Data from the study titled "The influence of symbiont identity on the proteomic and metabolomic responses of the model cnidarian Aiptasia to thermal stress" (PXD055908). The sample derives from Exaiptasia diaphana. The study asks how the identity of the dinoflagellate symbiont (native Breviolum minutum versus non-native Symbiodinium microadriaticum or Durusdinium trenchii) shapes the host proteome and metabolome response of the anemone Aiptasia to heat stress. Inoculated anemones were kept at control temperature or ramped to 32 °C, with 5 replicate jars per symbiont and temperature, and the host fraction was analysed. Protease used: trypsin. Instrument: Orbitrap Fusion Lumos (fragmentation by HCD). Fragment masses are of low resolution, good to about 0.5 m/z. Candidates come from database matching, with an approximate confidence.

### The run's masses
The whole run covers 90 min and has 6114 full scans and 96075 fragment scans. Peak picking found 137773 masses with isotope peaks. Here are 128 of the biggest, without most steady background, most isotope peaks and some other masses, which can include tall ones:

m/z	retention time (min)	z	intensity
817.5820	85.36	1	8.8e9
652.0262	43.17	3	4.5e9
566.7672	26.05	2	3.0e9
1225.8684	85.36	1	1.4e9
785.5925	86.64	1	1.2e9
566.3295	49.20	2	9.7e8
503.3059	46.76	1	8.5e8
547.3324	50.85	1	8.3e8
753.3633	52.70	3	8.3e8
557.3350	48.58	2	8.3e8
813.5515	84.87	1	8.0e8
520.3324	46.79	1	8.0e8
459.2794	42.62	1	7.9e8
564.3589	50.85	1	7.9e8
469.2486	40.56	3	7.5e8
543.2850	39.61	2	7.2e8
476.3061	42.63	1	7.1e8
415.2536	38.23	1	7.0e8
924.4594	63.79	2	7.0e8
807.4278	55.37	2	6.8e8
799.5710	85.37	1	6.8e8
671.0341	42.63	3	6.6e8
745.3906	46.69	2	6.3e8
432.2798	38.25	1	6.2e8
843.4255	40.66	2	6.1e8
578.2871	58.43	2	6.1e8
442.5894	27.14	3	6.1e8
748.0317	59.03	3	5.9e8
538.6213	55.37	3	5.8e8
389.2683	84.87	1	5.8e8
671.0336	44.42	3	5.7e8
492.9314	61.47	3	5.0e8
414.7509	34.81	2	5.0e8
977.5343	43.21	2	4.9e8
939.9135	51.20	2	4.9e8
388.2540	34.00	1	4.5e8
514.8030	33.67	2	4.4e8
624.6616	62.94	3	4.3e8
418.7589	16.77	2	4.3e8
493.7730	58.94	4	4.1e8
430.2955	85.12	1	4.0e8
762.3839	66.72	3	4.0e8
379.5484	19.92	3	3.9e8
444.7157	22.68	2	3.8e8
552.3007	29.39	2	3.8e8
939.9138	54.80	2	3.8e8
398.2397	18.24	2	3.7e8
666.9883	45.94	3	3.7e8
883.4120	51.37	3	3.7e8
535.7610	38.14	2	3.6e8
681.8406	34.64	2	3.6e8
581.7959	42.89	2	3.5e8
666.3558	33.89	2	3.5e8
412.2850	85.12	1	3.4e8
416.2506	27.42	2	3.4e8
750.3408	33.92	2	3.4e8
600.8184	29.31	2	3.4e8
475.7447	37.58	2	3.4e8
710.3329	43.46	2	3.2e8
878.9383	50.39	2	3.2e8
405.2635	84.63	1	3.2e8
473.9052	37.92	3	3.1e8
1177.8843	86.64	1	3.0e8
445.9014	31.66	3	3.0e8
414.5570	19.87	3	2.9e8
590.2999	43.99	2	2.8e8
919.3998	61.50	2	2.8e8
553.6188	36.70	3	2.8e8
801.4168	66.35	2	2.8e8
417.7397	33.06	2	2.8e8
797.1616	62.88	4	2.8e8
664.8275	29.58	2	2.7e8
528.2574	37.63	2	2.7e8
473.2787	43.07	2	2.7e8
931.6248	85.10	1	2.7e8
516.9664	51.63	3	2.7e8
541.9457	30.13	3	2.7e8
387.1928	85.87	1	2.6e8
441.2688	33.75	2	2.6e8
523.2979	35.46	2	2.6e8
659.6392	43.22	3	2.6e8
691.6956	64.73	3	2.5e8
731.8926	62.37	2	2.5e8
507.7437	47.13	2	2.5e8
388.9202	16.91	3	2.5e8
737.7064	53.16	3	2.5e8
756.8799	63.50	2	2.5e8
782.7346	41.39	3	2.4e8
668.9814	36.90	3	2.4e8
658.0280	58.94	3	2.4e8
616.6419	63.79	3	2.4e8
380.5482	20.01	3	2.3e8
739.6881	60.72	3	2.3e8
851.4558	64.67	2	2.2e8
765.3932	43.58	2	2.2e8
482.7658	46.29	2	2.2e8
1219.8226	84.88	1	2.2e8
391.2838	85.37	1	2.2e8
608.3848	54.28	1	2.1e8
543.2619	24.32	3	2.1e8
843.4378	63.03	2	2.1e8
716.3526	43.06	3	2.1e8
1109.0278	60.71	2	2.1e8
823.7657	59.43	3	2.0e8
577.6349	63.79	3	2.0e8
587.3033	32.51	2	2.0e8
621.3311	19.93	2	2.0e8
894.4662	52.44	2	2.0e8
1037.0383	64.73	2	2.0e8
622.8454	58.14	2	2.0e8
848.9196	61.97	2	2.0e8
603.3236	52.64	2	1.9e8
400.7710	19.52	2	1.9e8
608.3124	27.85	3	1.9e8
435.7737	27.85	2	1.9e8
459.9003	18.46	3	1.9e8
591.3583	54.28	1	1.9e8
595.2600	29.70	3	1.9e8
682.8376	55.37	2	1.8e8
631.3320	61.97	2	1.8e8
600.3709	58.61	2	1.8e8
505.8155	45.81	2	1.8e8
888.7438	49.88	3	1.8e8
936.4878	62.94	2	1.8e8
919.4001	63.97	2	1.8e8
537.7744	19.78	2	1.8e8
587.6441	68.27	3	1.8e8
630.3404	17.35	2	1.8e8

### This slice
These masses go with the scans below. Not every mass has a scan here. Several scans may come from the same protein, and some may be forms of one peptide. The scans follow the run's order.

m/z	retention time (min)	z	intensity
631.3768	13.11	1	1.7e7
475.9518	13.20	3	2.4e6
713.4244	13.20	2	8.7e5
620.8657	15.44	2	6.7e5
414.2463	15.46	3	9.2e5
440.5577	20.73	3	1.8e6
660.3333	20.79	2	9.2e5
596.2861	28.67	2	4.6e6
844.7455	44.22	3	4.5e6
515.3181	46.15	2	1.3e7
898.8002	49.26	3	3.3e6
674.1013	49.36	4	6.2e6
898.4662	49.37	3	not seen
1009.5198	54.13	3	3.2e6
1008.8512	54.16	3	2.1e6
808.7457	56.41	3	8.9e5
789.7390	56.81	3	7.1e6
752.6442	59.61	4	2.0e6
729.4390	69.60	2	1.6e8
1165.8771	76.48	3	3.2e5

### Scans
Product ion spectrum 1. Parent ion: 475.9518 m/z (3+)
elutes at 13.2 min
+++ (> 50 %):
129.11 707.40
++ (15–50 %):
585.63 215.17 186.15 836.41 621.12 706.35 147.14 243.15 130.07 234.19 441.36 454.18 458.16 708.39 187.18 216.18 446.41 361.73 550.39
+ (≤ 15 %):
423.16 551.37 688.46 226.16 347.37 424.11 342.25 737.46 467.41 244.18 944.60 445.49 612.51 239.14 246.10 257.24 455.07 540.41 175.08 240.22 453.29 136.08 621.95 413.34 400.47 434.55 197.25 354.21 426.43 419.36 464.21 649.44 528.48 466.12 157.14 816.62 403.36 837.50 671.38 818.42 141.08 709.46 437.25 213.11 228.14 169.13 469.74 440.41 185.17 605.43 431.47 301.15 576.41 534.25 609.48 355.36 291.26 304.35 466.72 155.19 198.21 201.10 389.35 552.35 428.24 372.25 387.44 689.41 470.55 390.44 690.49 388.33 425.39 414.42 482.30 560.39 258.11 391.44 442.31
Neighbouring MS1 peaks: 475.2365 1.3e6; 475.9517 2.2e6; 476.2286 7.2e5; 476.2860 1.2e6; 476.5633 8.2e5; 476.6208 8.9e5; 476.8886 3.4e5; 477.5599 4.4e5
Explained peaks:
y_1-H2O or b_3^2 129.11
y_1 147.14
b_2-NH3 169.13
b_2 186.15
y_2 234.19
b_3-H2O 239.14
b_3 257.24
y_3 347.37
b_4 354.21
b_8-H2O^2 425.39
y_4-H2O 428.24
b_8^2 434.55
y_4 446.41
b_5 482.30
b_10^2 540.41
y_10-H2O^2 576.41
y_10^2 585.63
y_11^2 621.12
y_6 688.46
y_6+i 689.41
y_8 944.60
Proposed peptide: GKAPQKQEIVLSK (99%)

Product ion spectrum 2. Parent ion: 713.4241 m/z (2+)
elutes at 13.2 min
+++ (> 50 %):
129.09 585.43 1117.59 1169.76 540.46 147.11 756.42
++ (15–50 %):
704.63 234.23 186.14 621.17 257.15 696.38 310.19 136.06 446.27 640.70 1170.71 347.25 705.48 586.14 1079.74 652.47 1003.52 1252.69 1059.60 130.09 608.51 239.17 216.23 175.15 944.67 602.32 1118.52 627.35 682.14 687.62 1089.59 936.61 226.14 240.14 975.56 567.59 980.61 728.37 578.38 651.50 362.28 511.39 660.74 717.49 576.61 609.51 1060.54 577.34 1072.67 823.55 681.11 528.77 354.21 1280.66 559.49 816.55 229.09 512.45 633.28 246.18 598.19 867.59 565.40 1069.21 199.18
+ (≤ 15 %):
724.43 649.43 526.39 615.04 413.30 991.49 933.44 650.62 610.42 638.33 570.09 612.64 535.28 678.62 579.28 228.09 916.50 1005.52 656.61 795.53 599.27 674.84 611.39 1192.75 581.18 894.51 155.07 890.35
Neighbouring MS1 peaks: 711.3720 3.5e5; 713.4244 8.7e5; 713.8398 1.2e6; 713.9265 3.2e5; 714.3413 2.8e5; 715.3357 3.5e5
Same neutral mass as scan 1, at another charge and at about the same time. The peaks in common include scan 1's b_10^2, y_1, y_2, y_3, y_4, y_8, y_10^2 and y_11^2.
Explained peaks:
y_1-H2O 129.09
y_1 147.11
b_2 186.14
a_3 229.09
y_2 234.23
b_3-H2O 239.17
b_3 257.15
y_3 347.25
b_4 354.21
y_4 446.27
b_10^2 540.46
y_5 559.49
y_10^2 585.43
y_11^2 621.17
precursor-H2O^2 704.63
y_7 816.55
b_8 867.59
y_8 944.67
b_9 980.61
y_9 1072.67
b_10 1079.74
y_10 1169.76
y_10+i 1170.71
b_11 1192.75
Proposed peptide: GKAPQKQEIVLSK (99%)

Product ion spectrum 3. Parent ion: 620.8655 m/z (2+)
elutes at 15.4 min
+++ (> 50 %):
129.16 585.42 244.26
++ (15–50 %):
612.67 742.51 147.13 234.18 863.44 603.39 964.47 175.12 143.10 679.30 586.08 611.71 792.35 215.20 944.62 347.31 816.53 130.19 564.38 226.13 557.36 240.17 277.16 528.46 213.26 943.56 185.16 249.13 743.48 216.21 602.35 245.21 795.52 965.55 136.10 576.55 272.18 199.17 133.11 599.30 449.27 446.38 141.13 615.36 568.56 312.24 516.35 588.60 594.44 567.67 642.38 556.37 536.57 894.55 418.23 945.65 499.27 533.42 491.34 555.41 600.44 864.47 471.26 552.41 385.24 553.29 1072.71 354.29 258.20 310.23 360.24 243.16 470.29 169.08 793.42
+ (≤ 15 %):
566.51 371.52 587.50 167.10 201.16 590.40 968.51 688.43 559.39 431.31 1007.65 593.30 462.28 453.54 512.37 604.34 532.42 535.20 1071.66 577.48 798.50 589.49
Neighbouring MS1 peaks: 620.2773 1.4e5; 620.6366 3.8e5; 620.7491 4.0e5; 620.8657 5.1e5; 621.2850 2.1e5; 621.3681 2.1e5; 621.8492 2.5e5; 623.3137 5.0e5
Against scan 1, the neutral mass is about 185.12 Da lighter. The peaks in common include that scan's y_1, y_2, y_3, y_4, y_6, y_8 and y_10^2. Moved by the same mass: that scan's b_4 to 169.08 (b_2 here).
Explained peaks:
y_1-H2O 129.16
a_2 141.13
y_1 147.13
b_2 169.08
y_2 234.18
y_3 347.31
y_4 446.38
y_5 559.39
y_10^2 585.42
precursor-H2O^2 611.71
y_6 688.43
b_7 795.52
y_7-H2O 798.50
y_7 816.53
b_8 894.55
y_8 944.62
y_8+i 945.65
b_9 1007.65
y_9 1072.71
Proposed peptide: APQKQEIVLSK (99%)

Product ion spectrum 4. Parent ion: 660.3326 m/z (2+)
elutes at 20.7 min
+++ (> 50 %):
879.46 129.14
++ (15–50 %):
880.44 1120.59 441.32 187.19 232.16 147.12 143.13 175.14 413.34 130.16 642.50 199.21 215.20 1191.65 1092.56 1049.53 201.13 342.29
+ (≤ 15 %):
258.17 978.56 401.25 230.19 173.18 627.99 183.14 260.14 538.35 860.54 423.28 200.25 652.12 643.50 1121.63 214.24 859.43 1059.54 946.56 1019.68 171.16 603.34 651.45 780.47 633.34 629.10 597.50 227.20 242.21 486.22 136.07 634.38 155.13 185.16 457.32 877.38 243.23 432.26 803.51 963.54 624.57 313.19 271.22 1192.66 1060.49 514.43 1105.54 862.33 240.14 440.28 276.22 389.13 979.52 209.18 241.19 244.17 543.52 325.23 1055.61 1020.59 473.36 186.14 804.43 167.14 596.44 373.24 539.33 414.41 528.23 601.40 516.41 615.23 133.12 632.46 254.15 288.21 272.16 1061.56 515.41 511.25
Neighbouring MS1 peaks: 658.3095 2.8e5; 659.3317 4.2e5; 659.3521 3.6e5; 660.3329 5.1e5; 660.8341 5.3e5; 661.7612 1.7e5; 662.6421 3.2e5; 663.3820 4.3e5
Explained peaks:
y_1 175.14
b_2-NH3 183.14
b_2 200.25
b_3-NH3 254.15
y_2-H2O 258.17
b_3 271.22
y_2 276.22
b_4-NH3 325.23
b_4 342.29
a_5 413.34
y_3 423.28
b_5 441.32
y_9-H2O^2 516.41
y_4 or b_6 538.35
y_11^2 596.44
precursor-H2O^2 651.45
y_7 879.46
y_7+i 880.44
y_8 978.56
y_8+i 979.52
y_9 1049.53
y_10 1120.59
y_10+i 1121.63
y_11 1191.65
y_11+i 1192.66
Proposed peptide: KAAAVPEDDFTR (99%)

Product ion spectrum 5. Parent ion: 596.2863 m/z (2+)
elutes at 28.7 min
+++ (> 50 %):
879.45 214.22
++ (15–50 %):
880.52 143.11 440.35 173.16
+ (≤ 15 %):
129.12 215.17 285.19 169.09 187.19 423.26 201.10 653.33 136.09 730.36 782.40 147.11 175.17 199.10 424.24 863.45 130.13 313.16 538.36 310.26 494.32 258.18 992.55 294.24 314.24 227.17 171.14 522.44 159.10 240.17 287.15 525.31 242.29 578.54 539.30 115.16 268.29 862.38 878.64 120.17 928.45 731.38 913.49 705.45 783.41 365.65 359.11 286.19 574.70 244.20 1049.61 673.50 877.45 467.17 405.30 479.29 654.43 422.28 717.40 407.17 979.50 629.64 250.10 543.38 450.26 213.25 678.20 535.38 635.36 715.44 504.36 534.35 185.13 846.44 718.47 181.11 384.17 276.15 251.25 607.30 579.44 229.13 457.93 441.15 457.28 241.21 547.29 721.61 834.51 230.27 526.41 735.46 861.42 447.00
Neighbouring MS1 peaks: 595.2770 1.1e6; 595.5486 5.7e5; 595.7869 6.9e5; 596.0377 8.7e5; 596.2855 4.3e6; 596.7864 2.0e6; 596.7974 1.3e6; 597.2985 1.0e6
Compared with scan 4, this peptide measures about 128.09 Da lighter. Recurring here: scan 4's y_1, y_2, y_3, y_7 and y_9. Shifted by that mass: that scan's b_3 to 143.11 (b_2 here), b_4 to 214.22 (b_3 here), b_5 to 313.16 (b_4 here).
Explained peaks:
a_2 115.16
immonium F 120.17
b_2 143.11
y_1 175.17
b_3 214.22
y_2-H2O 258.18
y_2 276.15
a_4 285.19
b_4 313.16
y_3-H2O 405.30
y_3 423.26
y_7^2 440.35
y_4 538.36
y_5-H2O 635.36
y_5 653.33
y_6 782.40
y_6+i 783.41
y_7-H2O 861.42
y_7-NH3 862.38
y_7 879.45
y_7+i 880.52
y_9 1049.61
Proposed peptide: AAAVPEDDFTR (99%)

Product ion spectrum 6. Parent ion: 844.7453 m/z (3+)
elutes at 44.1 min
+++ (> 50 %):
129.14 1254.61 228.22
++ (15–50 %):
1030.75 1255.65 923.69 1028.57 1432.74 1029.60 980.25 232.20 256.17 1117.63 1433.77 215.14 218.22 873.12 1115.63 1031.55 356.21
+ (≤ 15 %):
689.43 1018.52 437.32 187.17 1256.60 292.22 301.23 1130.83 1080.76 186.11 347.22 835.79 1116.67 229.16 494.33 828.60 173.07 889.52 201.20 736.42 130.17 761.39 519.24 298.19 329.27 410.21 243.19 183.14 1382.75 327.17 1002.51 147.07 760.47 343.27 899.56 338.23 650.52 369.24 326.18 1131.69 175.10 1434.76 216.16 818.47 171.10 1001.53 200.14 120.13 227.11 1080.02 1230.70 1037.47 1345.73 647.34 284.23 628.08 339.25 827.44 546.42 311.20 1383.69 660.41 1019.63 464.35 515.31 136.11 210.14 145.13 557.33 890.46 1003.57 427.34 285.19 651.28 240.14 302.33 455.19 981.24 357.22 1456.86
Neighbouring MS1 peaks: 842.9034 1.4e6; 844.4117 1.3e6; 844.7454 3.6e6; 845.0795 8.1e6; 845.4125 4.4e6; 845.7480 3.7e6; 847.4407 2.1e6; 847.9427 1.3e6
Explained peaks:
immonium F 120.13
b_2 129.14
immonium Y 136.11
y_1 147.07
b_3 186.11
y_2-H2O 200.14
y_2-NH3 201.20
y_2 218.22
y_3-H2O 329.27
y_3 347.22
b_5-H2O 356.21
b_6-H2O 455.19
y_4 494.33
a_7 546.42
y_10^2 628.08
y_6 736.42
a_9 760.47
y_13-H2O^2 828.60
y_14^2 873.12
y_7 899.56
y_15^2 923.69
y_16^2 980.25
y_8 1028.57
y_8+i 1029.60
y_17^2 1030.75
y_18^2 1080.02
y_19^2 1130.83
y_10 1254.61
y_10+i 1255.65
y_11 1382.75
y_11+i 1383.69
Proposed peptide: GAGSTVTITAQYKPEEYNQFEAK (99%)

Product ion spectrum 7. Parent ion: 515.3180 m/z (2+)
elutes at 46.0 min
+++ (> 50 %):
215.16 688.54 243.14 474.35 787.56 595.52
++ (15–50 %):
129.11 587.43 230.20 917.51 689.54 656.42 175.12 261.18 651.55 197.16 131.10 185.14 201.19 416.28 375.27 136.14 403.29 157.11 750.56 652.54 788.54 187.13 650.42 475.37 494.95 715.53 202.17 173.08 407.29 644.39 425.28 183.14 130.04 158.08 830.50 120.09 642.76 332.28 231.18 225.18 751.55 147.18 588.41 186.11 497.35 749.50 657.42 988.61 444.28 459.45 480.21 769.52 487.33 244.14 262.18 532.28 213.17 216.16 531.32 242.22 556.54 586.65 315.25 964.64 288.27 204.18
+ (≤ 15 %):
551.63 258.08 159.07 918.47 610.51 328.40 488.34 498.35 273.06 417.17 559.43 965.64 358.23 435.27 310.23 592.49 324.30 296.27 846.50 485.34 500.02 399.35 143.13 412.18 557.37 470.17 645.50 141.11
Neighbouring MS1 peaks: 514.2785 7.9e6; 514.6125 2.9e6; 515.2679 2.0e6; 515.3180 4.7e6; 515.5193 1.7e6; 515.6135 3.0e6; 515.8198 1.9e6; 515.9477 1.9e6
Explained peaks:
y_1-H2O 157.11
y_1 175.12
a_2 215.16
b_2-H2O 225.18
b_2 243.14
y_2 262.18
b_3-H2O 324.30
y_3-NH3 358.23
y_3 375.27
b_4-H2O 425.28
y_4 474.35
y_4+i 475.37
y_5 587.43
y_5+i 588.41
y_6 688.54
y_6+i 689.54
b_7-H2O 750.56
y_7-H2O 769.52
y_7 787.56
y_7+i 788.54
Proposed peptide: ELVTIVISR (99%)

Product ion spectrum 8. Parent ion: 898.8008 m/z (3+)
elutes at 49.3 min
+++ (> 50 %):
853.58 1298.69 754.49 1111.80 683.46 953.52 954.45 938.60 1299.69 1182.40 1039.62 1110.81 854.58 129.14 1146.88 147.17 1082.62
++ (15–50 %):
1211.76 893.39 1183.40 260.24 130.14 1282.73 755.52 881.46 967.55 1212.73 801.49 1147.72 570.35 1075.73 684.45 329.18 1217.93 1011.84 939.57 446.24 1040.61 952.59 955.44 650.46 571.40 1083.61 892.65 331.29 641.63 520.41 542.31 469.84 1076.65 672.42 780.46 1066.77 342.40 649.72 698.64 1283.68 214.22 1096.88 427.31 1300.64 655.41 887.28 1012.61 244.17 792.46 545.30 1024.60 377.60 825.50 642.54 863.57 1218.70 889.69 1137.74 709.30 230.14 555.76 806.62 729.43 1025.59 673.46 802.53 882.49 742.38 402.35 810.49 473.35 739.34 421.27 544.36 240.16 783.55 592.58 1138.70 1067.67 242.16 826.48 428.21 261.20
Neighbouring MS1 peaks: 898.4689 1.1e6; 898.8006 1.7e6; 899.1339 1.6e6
Explained peaks:
a_1 or y_1-H2O 129.14
y_1 147.17
b_2 214.22
y_2 260.24
b_3 329.18
y_3 331.29
b_6^2 342.40
y_4 402.35
b_8^2 427.31
y_9^2 469.84
y_5 473.35
y_10^2 520.41
y_6 544.36
b_5 570.35
b_11^2 592.58
y_7-NH3 or a_6 655.41
y_7 672.42
b_6 683.46
b_6+i 684.45
y_14^2 698.64
b_7 754.49
b_7+i 755.52
b_15^2 792.46
y_8 801.49
y_8+i 802.53
y_16^2 806.62
a_8 825.50
b_8 853.58
b_8+i 854.58
precursor-H2O^3 892.65
y_9 938.60
y_9+i 939.57
b_9 967.55
b_19^2 1011.84
y_10 1039.62
y_10+i 1040.61
b_20-H2O^2 1066.77
b_20^2 1075.73
b_10 1082.62
b_10+i 1083.61
b_22-H2O^2 1137.74
b_22^2 1146.88
b_23^2 1182.40
y_12 1211.76
y_12+i 1212.73
b_24^2 1217.93
y_13 1282.73
y_13+i 1283.68
b_12 1298.69
b_12+i 1299.69
Proposed peptide: RGDQILAVNDTDLATATHEQAAAALK with an M+1 precursor (99%)

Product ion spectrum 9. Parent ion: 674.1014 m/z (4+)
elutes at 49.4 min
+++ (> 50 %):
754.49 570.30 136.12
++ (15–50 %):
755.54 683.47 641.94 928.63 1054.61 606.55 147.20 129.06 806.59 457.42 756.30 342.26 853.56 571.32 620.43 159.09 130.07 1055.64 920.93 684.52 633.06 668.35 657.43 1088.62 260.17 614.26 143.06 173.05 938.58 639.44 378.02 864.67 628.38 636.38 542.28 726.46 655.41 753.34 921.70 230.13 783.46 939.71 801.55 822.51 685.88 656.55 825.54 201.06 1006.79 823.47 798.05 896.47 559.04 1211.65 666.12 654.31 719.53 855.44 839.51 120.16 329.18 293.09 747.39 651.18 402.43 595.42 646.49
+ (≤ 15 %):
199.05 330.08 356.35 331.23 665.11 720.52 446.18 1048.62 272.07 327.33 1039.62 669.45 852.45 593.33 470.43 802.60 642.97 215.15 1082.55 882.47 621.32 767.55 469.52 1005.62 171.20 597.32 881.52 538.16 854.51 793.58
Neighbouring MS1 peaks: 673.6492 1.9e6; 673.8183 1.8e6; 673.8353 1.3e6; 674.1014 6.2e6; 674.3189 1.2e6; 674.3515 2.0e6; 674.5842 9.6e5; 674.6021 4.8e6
Explained peaks:
a_1 or y_1-H2O 129.06
y_1 147.20
y_2 260.17
b_3 329.18
b_6^2 342.26
b_7^2 378.02
y_4 402.43
b_4 457.42
b_5 570.30
b_5+i 571.32
y_12^2 606.55
y_13^2 641.94
y_7-NH3 or a_6 655.41
b_6 683.47
b_6+i 684.52
a_7 726.46
b_7 754.49
b_7+i 755.54
y_8 801.55
y_16^2 806.59
a_8 825.54
b_8 853.56
b_8+i 854.51
y_18^2 920.93
y_9 938.58
y_10 1039.62
b_10 1082.55
y_12 1211.65
Proposed peptide: RGDQILAVNDTDLATATHEQAAAALK (99%)

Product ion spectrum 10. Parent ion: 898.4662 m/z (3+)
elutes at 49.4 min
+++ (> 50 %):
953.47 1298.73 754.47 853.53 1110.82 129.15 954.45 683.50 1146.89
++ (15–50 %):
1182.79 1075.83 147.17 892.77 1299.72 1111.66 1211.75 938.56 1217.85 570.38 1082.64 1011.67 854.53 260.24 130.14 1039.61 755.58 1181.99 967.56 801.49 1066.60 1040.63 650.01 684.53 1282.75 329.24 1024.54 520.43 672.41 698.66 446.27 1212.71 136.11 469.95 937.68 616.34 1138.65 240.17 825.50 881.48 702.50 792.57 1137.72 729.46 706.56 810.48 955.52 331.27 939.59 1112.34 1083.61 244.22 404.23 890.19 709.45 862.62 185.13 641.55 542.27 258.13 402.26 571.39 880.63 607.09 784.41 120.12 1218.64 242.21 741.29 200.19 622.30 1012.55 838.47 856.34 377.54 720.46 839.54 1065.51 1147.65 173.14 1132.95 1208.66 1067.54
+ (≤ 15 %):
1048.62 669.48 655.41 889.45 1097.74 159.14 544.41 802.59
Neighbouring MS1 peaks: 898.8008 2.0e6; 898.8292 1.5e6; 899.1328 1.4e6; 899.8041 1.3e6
The same neutral mass as scan 9, at another charge and at about the same time. The peaks in common include scan 9's b_10, y_1, y_2, y_4, y_8, y_9, y_10 and y_12.
Explained peaks:
a_1 or y_1-H2O 129.15
y_1 147.17
y_2-H2O 242.21
y_2 260.24
b_3 329.24
y_3 331.27
y_4 402.26
y_9^2 469.95
y_10^2 520.43
y_6 544.41
b_5 570.38
b_5+i 571.39
b_12^2 650.01
y_7-NH3 or a_6 655.41
y_7 672.41
b_6 683.50
b_6+i 684.53
y_14^2 698.66
b_13^2 706.56
b_7 754.47
b_7+i 755.58
b_15^2 792.57
y_8 801.49
y_8+i 802.59
b_8 853.53
b_8+i 854.53
precursor-H2O^3 892.77
y_9 938.56
y_9+i 939.59
b_9 967.56
b_19^2 1011.67
y_10 1039.61
b_20-H2O^2 1066.60
b_20^2 1075.83
b_10 1082.64
b_10+i 1083.61
b_22-H2O^2 1137.72
b_22^2 1146.89
b_24-H2O^2 1208.66
y_12 1211.75
y_12+i 1212.71
b_24^2 1217.85
y_13 1282.75
b_12 1298.73
b_12+i 1299.72
Proposed peptide: RGDQILAVNDTDLATATHEQAAAALK (99%)

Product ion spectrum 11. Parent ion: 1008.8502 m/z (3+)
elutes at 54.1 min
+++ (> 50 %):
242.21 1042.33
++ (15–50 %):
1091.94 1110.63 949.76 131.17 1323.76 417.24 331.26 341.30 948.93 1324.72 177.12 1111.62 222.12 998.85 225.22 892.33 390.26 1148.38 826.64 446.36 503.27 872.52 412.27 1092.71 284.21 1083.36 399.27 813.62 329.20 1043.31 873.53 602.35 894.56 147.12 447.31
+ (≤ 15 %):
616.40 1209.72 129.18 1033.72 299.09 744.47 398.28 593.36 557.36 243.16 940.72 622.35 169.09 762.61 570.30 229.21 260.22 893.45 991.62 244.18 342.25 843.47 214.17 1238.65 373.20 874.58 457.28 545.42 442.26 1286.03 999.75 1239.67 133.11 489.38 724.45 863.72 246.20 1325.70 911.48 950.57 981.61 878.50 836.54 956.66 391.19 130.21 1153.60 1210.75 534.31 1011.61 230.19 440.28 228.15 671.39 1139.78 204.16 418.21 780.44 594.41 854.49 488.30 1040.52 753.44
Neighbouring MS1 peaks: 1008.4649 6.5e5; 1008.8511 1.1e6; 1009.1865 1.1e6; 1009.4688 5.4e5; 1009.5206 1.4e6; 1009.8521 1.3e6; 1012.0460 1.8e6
Explained peaks:
y_1-H2O 129.18
y_1 147.12
a_2 214.17
b_2-NH3 225.22
b_2 242.21
y_2 260.22
y_3 331.26
b_3 341.30
y_4 446.36
y_5 545.42
b_5 570.30
y_6 616.40
y_7 744.47
y_14^2 762.61
b_7 843.47
y_8-H2O or y_16-H2O^2 854.49
y_16^2 863.72
y_8 872.52
y_9-H2O 991.62
y_19^2 998.85
y_20^2 1042.33
y_21^2 1091.94
y_10 1110.63
y_22^2 1148.38
y_11 1209.72
y_11+i 1210.75
y_12 1323.76
y_12+i 1324.72
Proposed peptide: LQVNDC(cam)IVSVNGTTTVNVTHQQAVDALK (99%)

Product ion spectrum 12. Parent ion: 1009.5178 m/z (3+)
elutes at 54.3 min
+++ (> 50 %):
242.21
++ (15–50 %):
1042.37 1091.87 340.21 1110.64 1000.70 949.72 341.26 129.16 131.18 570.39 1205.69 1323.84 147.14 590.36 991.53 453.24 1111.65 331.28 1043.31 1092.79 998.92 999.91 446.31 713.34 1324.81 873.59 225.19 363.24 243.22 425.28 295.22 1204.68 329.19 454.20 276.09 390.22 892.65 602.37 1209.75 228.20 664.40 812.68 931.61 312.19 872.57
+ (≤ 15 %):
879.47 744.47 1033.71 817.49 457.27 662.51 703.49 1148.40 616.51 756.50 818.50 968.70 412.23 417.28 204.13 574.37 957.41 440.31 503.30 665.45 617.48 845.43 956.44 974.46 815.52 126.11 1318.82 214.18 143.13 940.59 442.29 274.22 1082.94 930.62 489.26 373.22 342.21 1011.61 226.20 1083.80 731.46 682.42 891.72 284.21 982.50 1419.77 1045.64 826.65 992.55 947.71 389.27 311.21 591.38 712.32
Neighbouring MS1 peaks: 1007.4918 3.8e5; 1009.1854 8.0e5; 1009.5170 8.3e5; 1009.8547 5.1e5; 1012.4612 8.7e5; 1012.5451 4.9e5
Explained peaks:
y_1-H2O 129.16
y_1 147.14
a_2 214.18
b_2-NH3 225.19
b_2 242.21
y_3 331.28
y_4 446.31
b_5 570.39
y_6 616.51
y_12^2 662.51
b_6-H2O 712.32
b_6-NH3 713.34
y_7 744.47
y_8 872.57
y_18^2 949.72
y_9-H2O 991.53
y_20^2 1042.37
y_21^2 1091.87
y_10 1110.64
y_10+i 1111.65
b_22^2 1205.69
y_11 1209.75
y_12 1323.84
y_12+i 1324.81
Proposed peptide: LQVNDC(cam)IVSVN(deam)GTTTVNVTHQQAVDALK with an M+1 precursor (65%); or LQVNDC(cam)IVSVNGTTTVNVTHQQAVDALK with an M+2 precursor (15%); or LQVNDC(cam)IVSVNGTTTVN(deam)VTHQQAVDALK with an M+1 precursor (10%)
The extra dalton could be deamidation or an isotope peak.

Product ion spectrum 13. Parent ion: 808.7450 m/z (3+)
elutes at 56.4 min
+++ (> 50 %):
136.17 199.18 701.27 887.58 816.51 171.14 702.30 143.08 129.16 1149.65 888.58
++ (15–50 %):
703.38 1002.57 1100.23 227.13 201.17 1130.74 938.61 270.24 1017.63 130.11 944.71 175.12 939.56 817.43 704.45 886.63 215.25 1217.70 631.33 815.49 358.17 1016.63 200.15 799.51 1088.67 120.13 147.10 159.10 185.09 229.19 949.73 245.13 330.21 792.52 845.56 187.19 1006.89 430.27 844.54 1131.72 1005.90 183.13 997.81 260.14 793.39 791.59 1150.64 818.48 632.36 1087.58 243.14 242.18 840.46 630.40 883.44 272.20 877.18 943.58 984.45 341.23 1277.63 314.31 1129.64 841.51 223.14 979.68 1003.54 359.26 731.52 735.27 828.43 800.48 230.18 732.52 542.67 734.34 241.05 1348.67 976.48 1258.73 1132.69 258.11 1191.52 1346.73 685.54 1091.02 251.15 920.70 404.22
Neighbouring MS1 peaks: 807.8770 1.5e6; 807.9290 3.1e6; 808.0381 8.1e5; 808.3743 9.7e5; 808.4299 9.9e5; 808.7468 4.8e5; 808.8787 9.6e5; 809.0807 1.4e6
Explained peaks:
y_1 147.10
a_2 199.18
b_2 227.13
y_2-H2O 242.18
y_2 260.14
b_3 314.31
y_3-H2O 341.23
y_4 430.27
y_13^2 735.27
y_14^2 791.59
y_8 844.54
y_17^2 949.73
y_18^2 1006.89
Proposed peptide: IISVNDSNLEDVSH(cam)EDAVAVLK (45%); or IISVNDSNLE(cam)DVSHEDAVAVLK (5%); or IISVNDSNLED(cam)VSHEDAVAVLK (5%)
The doubt is over which residue is modified.

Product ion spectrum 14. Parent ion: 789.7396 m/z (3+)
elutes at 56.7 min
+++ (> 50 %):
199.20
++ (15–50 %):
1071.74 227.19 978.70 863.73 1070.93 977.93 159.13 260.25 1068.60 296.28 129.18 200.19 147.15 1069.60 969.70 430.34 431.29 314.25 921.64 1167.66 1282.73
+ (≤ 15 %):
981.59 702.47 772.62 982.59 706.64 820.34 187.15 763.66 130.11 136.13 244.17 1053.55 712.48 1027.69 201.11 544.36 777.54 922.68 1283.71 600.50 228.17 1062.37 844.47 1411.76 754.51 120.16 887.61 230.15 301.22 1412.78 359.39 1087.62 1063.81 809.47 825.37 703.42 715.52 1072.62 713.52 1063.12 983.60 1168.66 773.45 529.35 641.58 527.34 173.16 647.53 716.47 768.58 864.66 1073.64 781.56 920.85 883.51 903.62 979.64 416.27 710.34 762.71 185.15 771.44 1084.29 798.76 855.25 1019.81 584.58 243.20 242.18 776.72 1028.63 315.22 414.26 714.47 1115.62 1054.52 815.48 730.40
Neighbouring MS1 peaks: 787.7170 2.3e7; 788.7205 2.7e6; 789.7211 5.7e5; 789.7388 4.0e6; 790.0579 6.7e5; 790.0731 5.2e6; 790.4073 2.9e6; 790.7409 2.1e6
Explained peaks:
y_1-H2O 129.18
y_1 147.15
a_2 199.20
b_2 227.19
y_2-H2O 242.18
y_2-NH3 243.20
y_2 260.25
b_3-H2O 296.28
b_3 314.25
y_3 359.39
y_4 430.34
b_5 527.34
y_5 529.35
y_11^2 584.58
y_6 600.50
b_12-H2O^2 or y_12^2 641.58
y_13^2 706.64
y_7 715.52
a_8 815.48
b_8-H2O 825.37
y_8 844.47
y_16^2 863.73
y_17^2 920.85
b_18^2 969.70
y_18^2 977.93
y_9 981.59
y_19^2 1027.69
y_10 1068.60
y_10+i 1069.60
y_20^2 1070.93
y_11 1167.66
y_11+i 1168.66
y_12 1282.73
y_12+i 1283.71
y_13 1411.76
y_13+i 1412.78
Proposed peptide: IISVNDSNLEDVSHEDAVAVLK (99%)

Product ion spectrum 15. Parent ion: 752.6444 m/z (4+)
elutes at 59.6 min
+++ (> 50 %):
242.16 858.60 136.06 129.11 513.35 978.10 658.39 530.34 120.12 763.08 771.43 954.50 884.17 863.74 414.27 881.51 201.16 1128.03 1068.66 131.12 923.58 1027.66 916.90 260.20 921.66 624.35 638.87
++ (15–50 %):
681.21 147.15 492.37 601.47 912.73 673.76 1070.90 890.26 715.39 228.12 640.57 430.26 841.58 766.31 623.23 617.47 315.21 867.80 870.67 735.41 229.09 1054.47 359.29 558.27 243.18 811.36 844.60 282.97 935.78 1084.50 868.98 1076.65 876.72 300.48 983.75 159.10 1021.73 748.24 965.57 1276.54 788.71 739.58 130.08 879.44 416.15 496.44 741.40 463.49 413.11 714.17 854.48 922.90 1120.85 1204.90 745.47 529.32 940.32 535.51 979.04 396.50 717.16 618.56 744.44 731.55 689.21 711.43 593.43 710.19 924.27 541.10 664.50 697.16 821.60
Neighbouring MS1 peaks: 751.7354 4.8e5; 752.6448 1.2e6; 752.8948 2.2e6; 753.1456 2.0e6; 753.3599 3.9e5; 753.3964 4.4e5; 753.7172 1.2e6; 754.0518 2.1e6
Against scan 14, the neutral mass is about 640.35 Da heavier. Recurring here: that scan's y_3, y_4, y_5, y_7, y_8, y_10, y_18^2 and y_19^2. Moved by the same mass: scan 14's b_3 to 954.50 (b_9 here).
Explained peaks:
y_1 147.15
b_2 or y_2-H2O 242.16
y_2 260.20
y_3 359.29
y_4 430.26
b_5 513.35
y_5 529.32
y_7 715.39
precursor-H2O^4 748.24
y_14^2 763.08
y_8 844.60
y_16^2 or b_16^2 863.74
b_9 954.50
y_18^2 978.10
y_19^2 1027.66
y_10 1068.66
b_22^2 1204.90
Proposed peptide: LQVGDKIISVNDSNLEDVSHEDAVAVLK (99%)

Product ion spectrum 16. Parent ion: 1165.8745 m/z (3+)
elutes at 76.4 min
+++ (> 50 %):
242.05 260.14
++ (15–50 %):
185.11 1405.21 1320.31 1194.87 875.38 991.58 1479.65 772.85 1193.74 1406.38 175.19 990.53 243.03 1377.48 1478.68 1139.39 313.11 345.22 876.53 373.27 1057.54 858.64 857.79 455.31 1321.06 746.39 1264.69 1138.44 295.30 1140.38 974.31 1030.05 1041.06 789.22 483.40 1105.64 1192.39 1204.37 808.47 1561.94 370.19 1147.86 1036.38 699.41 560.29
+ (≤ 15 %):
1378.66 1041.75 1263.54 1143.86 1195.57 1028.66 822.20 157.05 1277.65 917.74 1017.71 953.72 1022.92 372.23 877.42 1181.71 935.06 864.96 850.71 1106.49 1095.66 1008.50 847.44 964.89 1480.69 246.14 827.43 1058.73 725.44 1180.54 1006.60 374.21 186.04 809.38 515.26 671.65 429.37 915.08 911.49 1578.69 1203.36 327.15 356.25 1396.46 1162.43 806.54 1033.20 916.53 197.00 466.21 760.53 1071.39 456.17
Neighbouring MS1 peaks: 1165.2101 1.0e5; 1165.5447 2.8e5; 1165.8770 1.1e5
Explained peaks:
y_1 175.19
b_2-H2O 185.11
b_3-H2O 242.05
y_2 246.14
b_3 260.14
a_4 345.22
y_3-H2O 356.25
b_4 373.27
y_3 374.21
y_4 560.29
y_5 746.39
a_9 827.43
y_6 875.38
y_6+i 876.53
y_15^2 915.08
y_7 990.53
y_18^2 1057.54
y_8 1105.64
y_8+i 1106.49
y_19^2 1139.39
b_23^2 1194.87
y_20^2 1203.36
y_10 1263.54
y_22^2 1320.31
y_11 1378.66
y_24^2 1405.21
y_12 1479.65
y_12+i 1480.69
y_13 1578.69
Proposed peptide: DSGLPSQGLSFQYGDILHVTN(deam)ASDDEWWQAR with an M+2 precursor (90%)

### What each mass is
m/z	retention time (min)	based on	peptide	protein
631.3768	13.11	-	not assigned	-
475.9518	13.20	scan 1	GKAPQKQEIVLSK	Disks large homolog 1-like (A0A913WR25)
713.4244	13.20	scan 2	GKAPQKQEIVLSK	Disks large homolog 1-like (A0A913WR25)
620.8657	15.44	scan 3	APQKQEIVLSK	Disks large homolog 1-like (A0A913WR25)
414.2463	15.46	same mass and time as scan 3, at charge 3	APQKQEIVLSK	Disks large homolog 1-like (A0A913WR25)
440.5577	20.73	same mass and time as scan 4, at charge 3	KAAAVPEDDFTR	Disks large homolog 1-like (A0A913WR25)
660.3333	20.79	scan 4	KAAAVPEDDFTR	Disks large homolog 1-like (A0A913WR25)
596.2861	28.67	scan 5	AAAVPEDDFTR	Disks large homolog 1-like (A0A913WR25)
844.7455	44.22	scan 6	GAGSTVTITAQYKPEEYNQFEAK	Disks large homolog 1-like (A0A913WR25)
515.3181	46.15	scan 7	ELVTIVISR	Disks large homolog 1-like (A0A913WR25)
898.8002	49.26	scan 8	RGDQILAVNDTDLATATHEQAAAALK with an M+1 precursor	Disks large homolog 1-like (A0A913WR25)
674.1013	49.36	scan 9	RGDQILAVNDTDLATATHEQAAAALK	Disks large homolog 1-like (A0A913WR25)
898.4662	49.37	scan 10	RGDQILAVNDTDLATATHEQAAAALK	Disks large homolog 1-like (A0A913WR25)
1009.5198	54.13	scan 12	LQVNDC(cam)IVSVN(deam)GTTTVNVTHQQAVDALK with an M+1 precursor (uncertain)	Disks large homolog 1-like (A0A913WR25)
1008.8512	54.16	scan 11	LQVNDC(cam)IVSVNGTTTVNVTHQQAVDALK	Disks large homolog 1-like (A0A913WR25)
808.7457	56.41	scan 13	IISVNDSNLEDVSH(cam)EDAVAVLK (only a guess)	Disks large homolog 1-like (A0A913WR25), if the peptide is right
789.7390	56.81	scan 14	IISVNDSNLEDVSHEDAVAVLK	Disks large homolog 1-like (A0A913WR25)
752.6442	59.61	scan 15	LQVGDKIISVNDSNLEDVSHEDAVAVLK	Disks large homolog 1-like (A0A913WR25)
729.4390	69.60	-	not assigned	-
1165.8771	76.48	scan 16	DSGLPSQGLSFQYGDILHVTN(deam)ASDDEWWQAR with an M+2 precursor	Disks large homolog 1-like (A0A913WR25)

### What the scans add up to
- Scans 1, 2, 3, 4, 5, 6, 7, 8, 9, 10, 11, 12, 14, 15 and 16: 11 peptides of Disks large homolog 1-like (A0A913WR25). These scans cover residues 203-230, 247-259, 300-327, 331-339, 399-410, 456-504 and 541-571 of its 875 residues. Scan 13 may belong here too.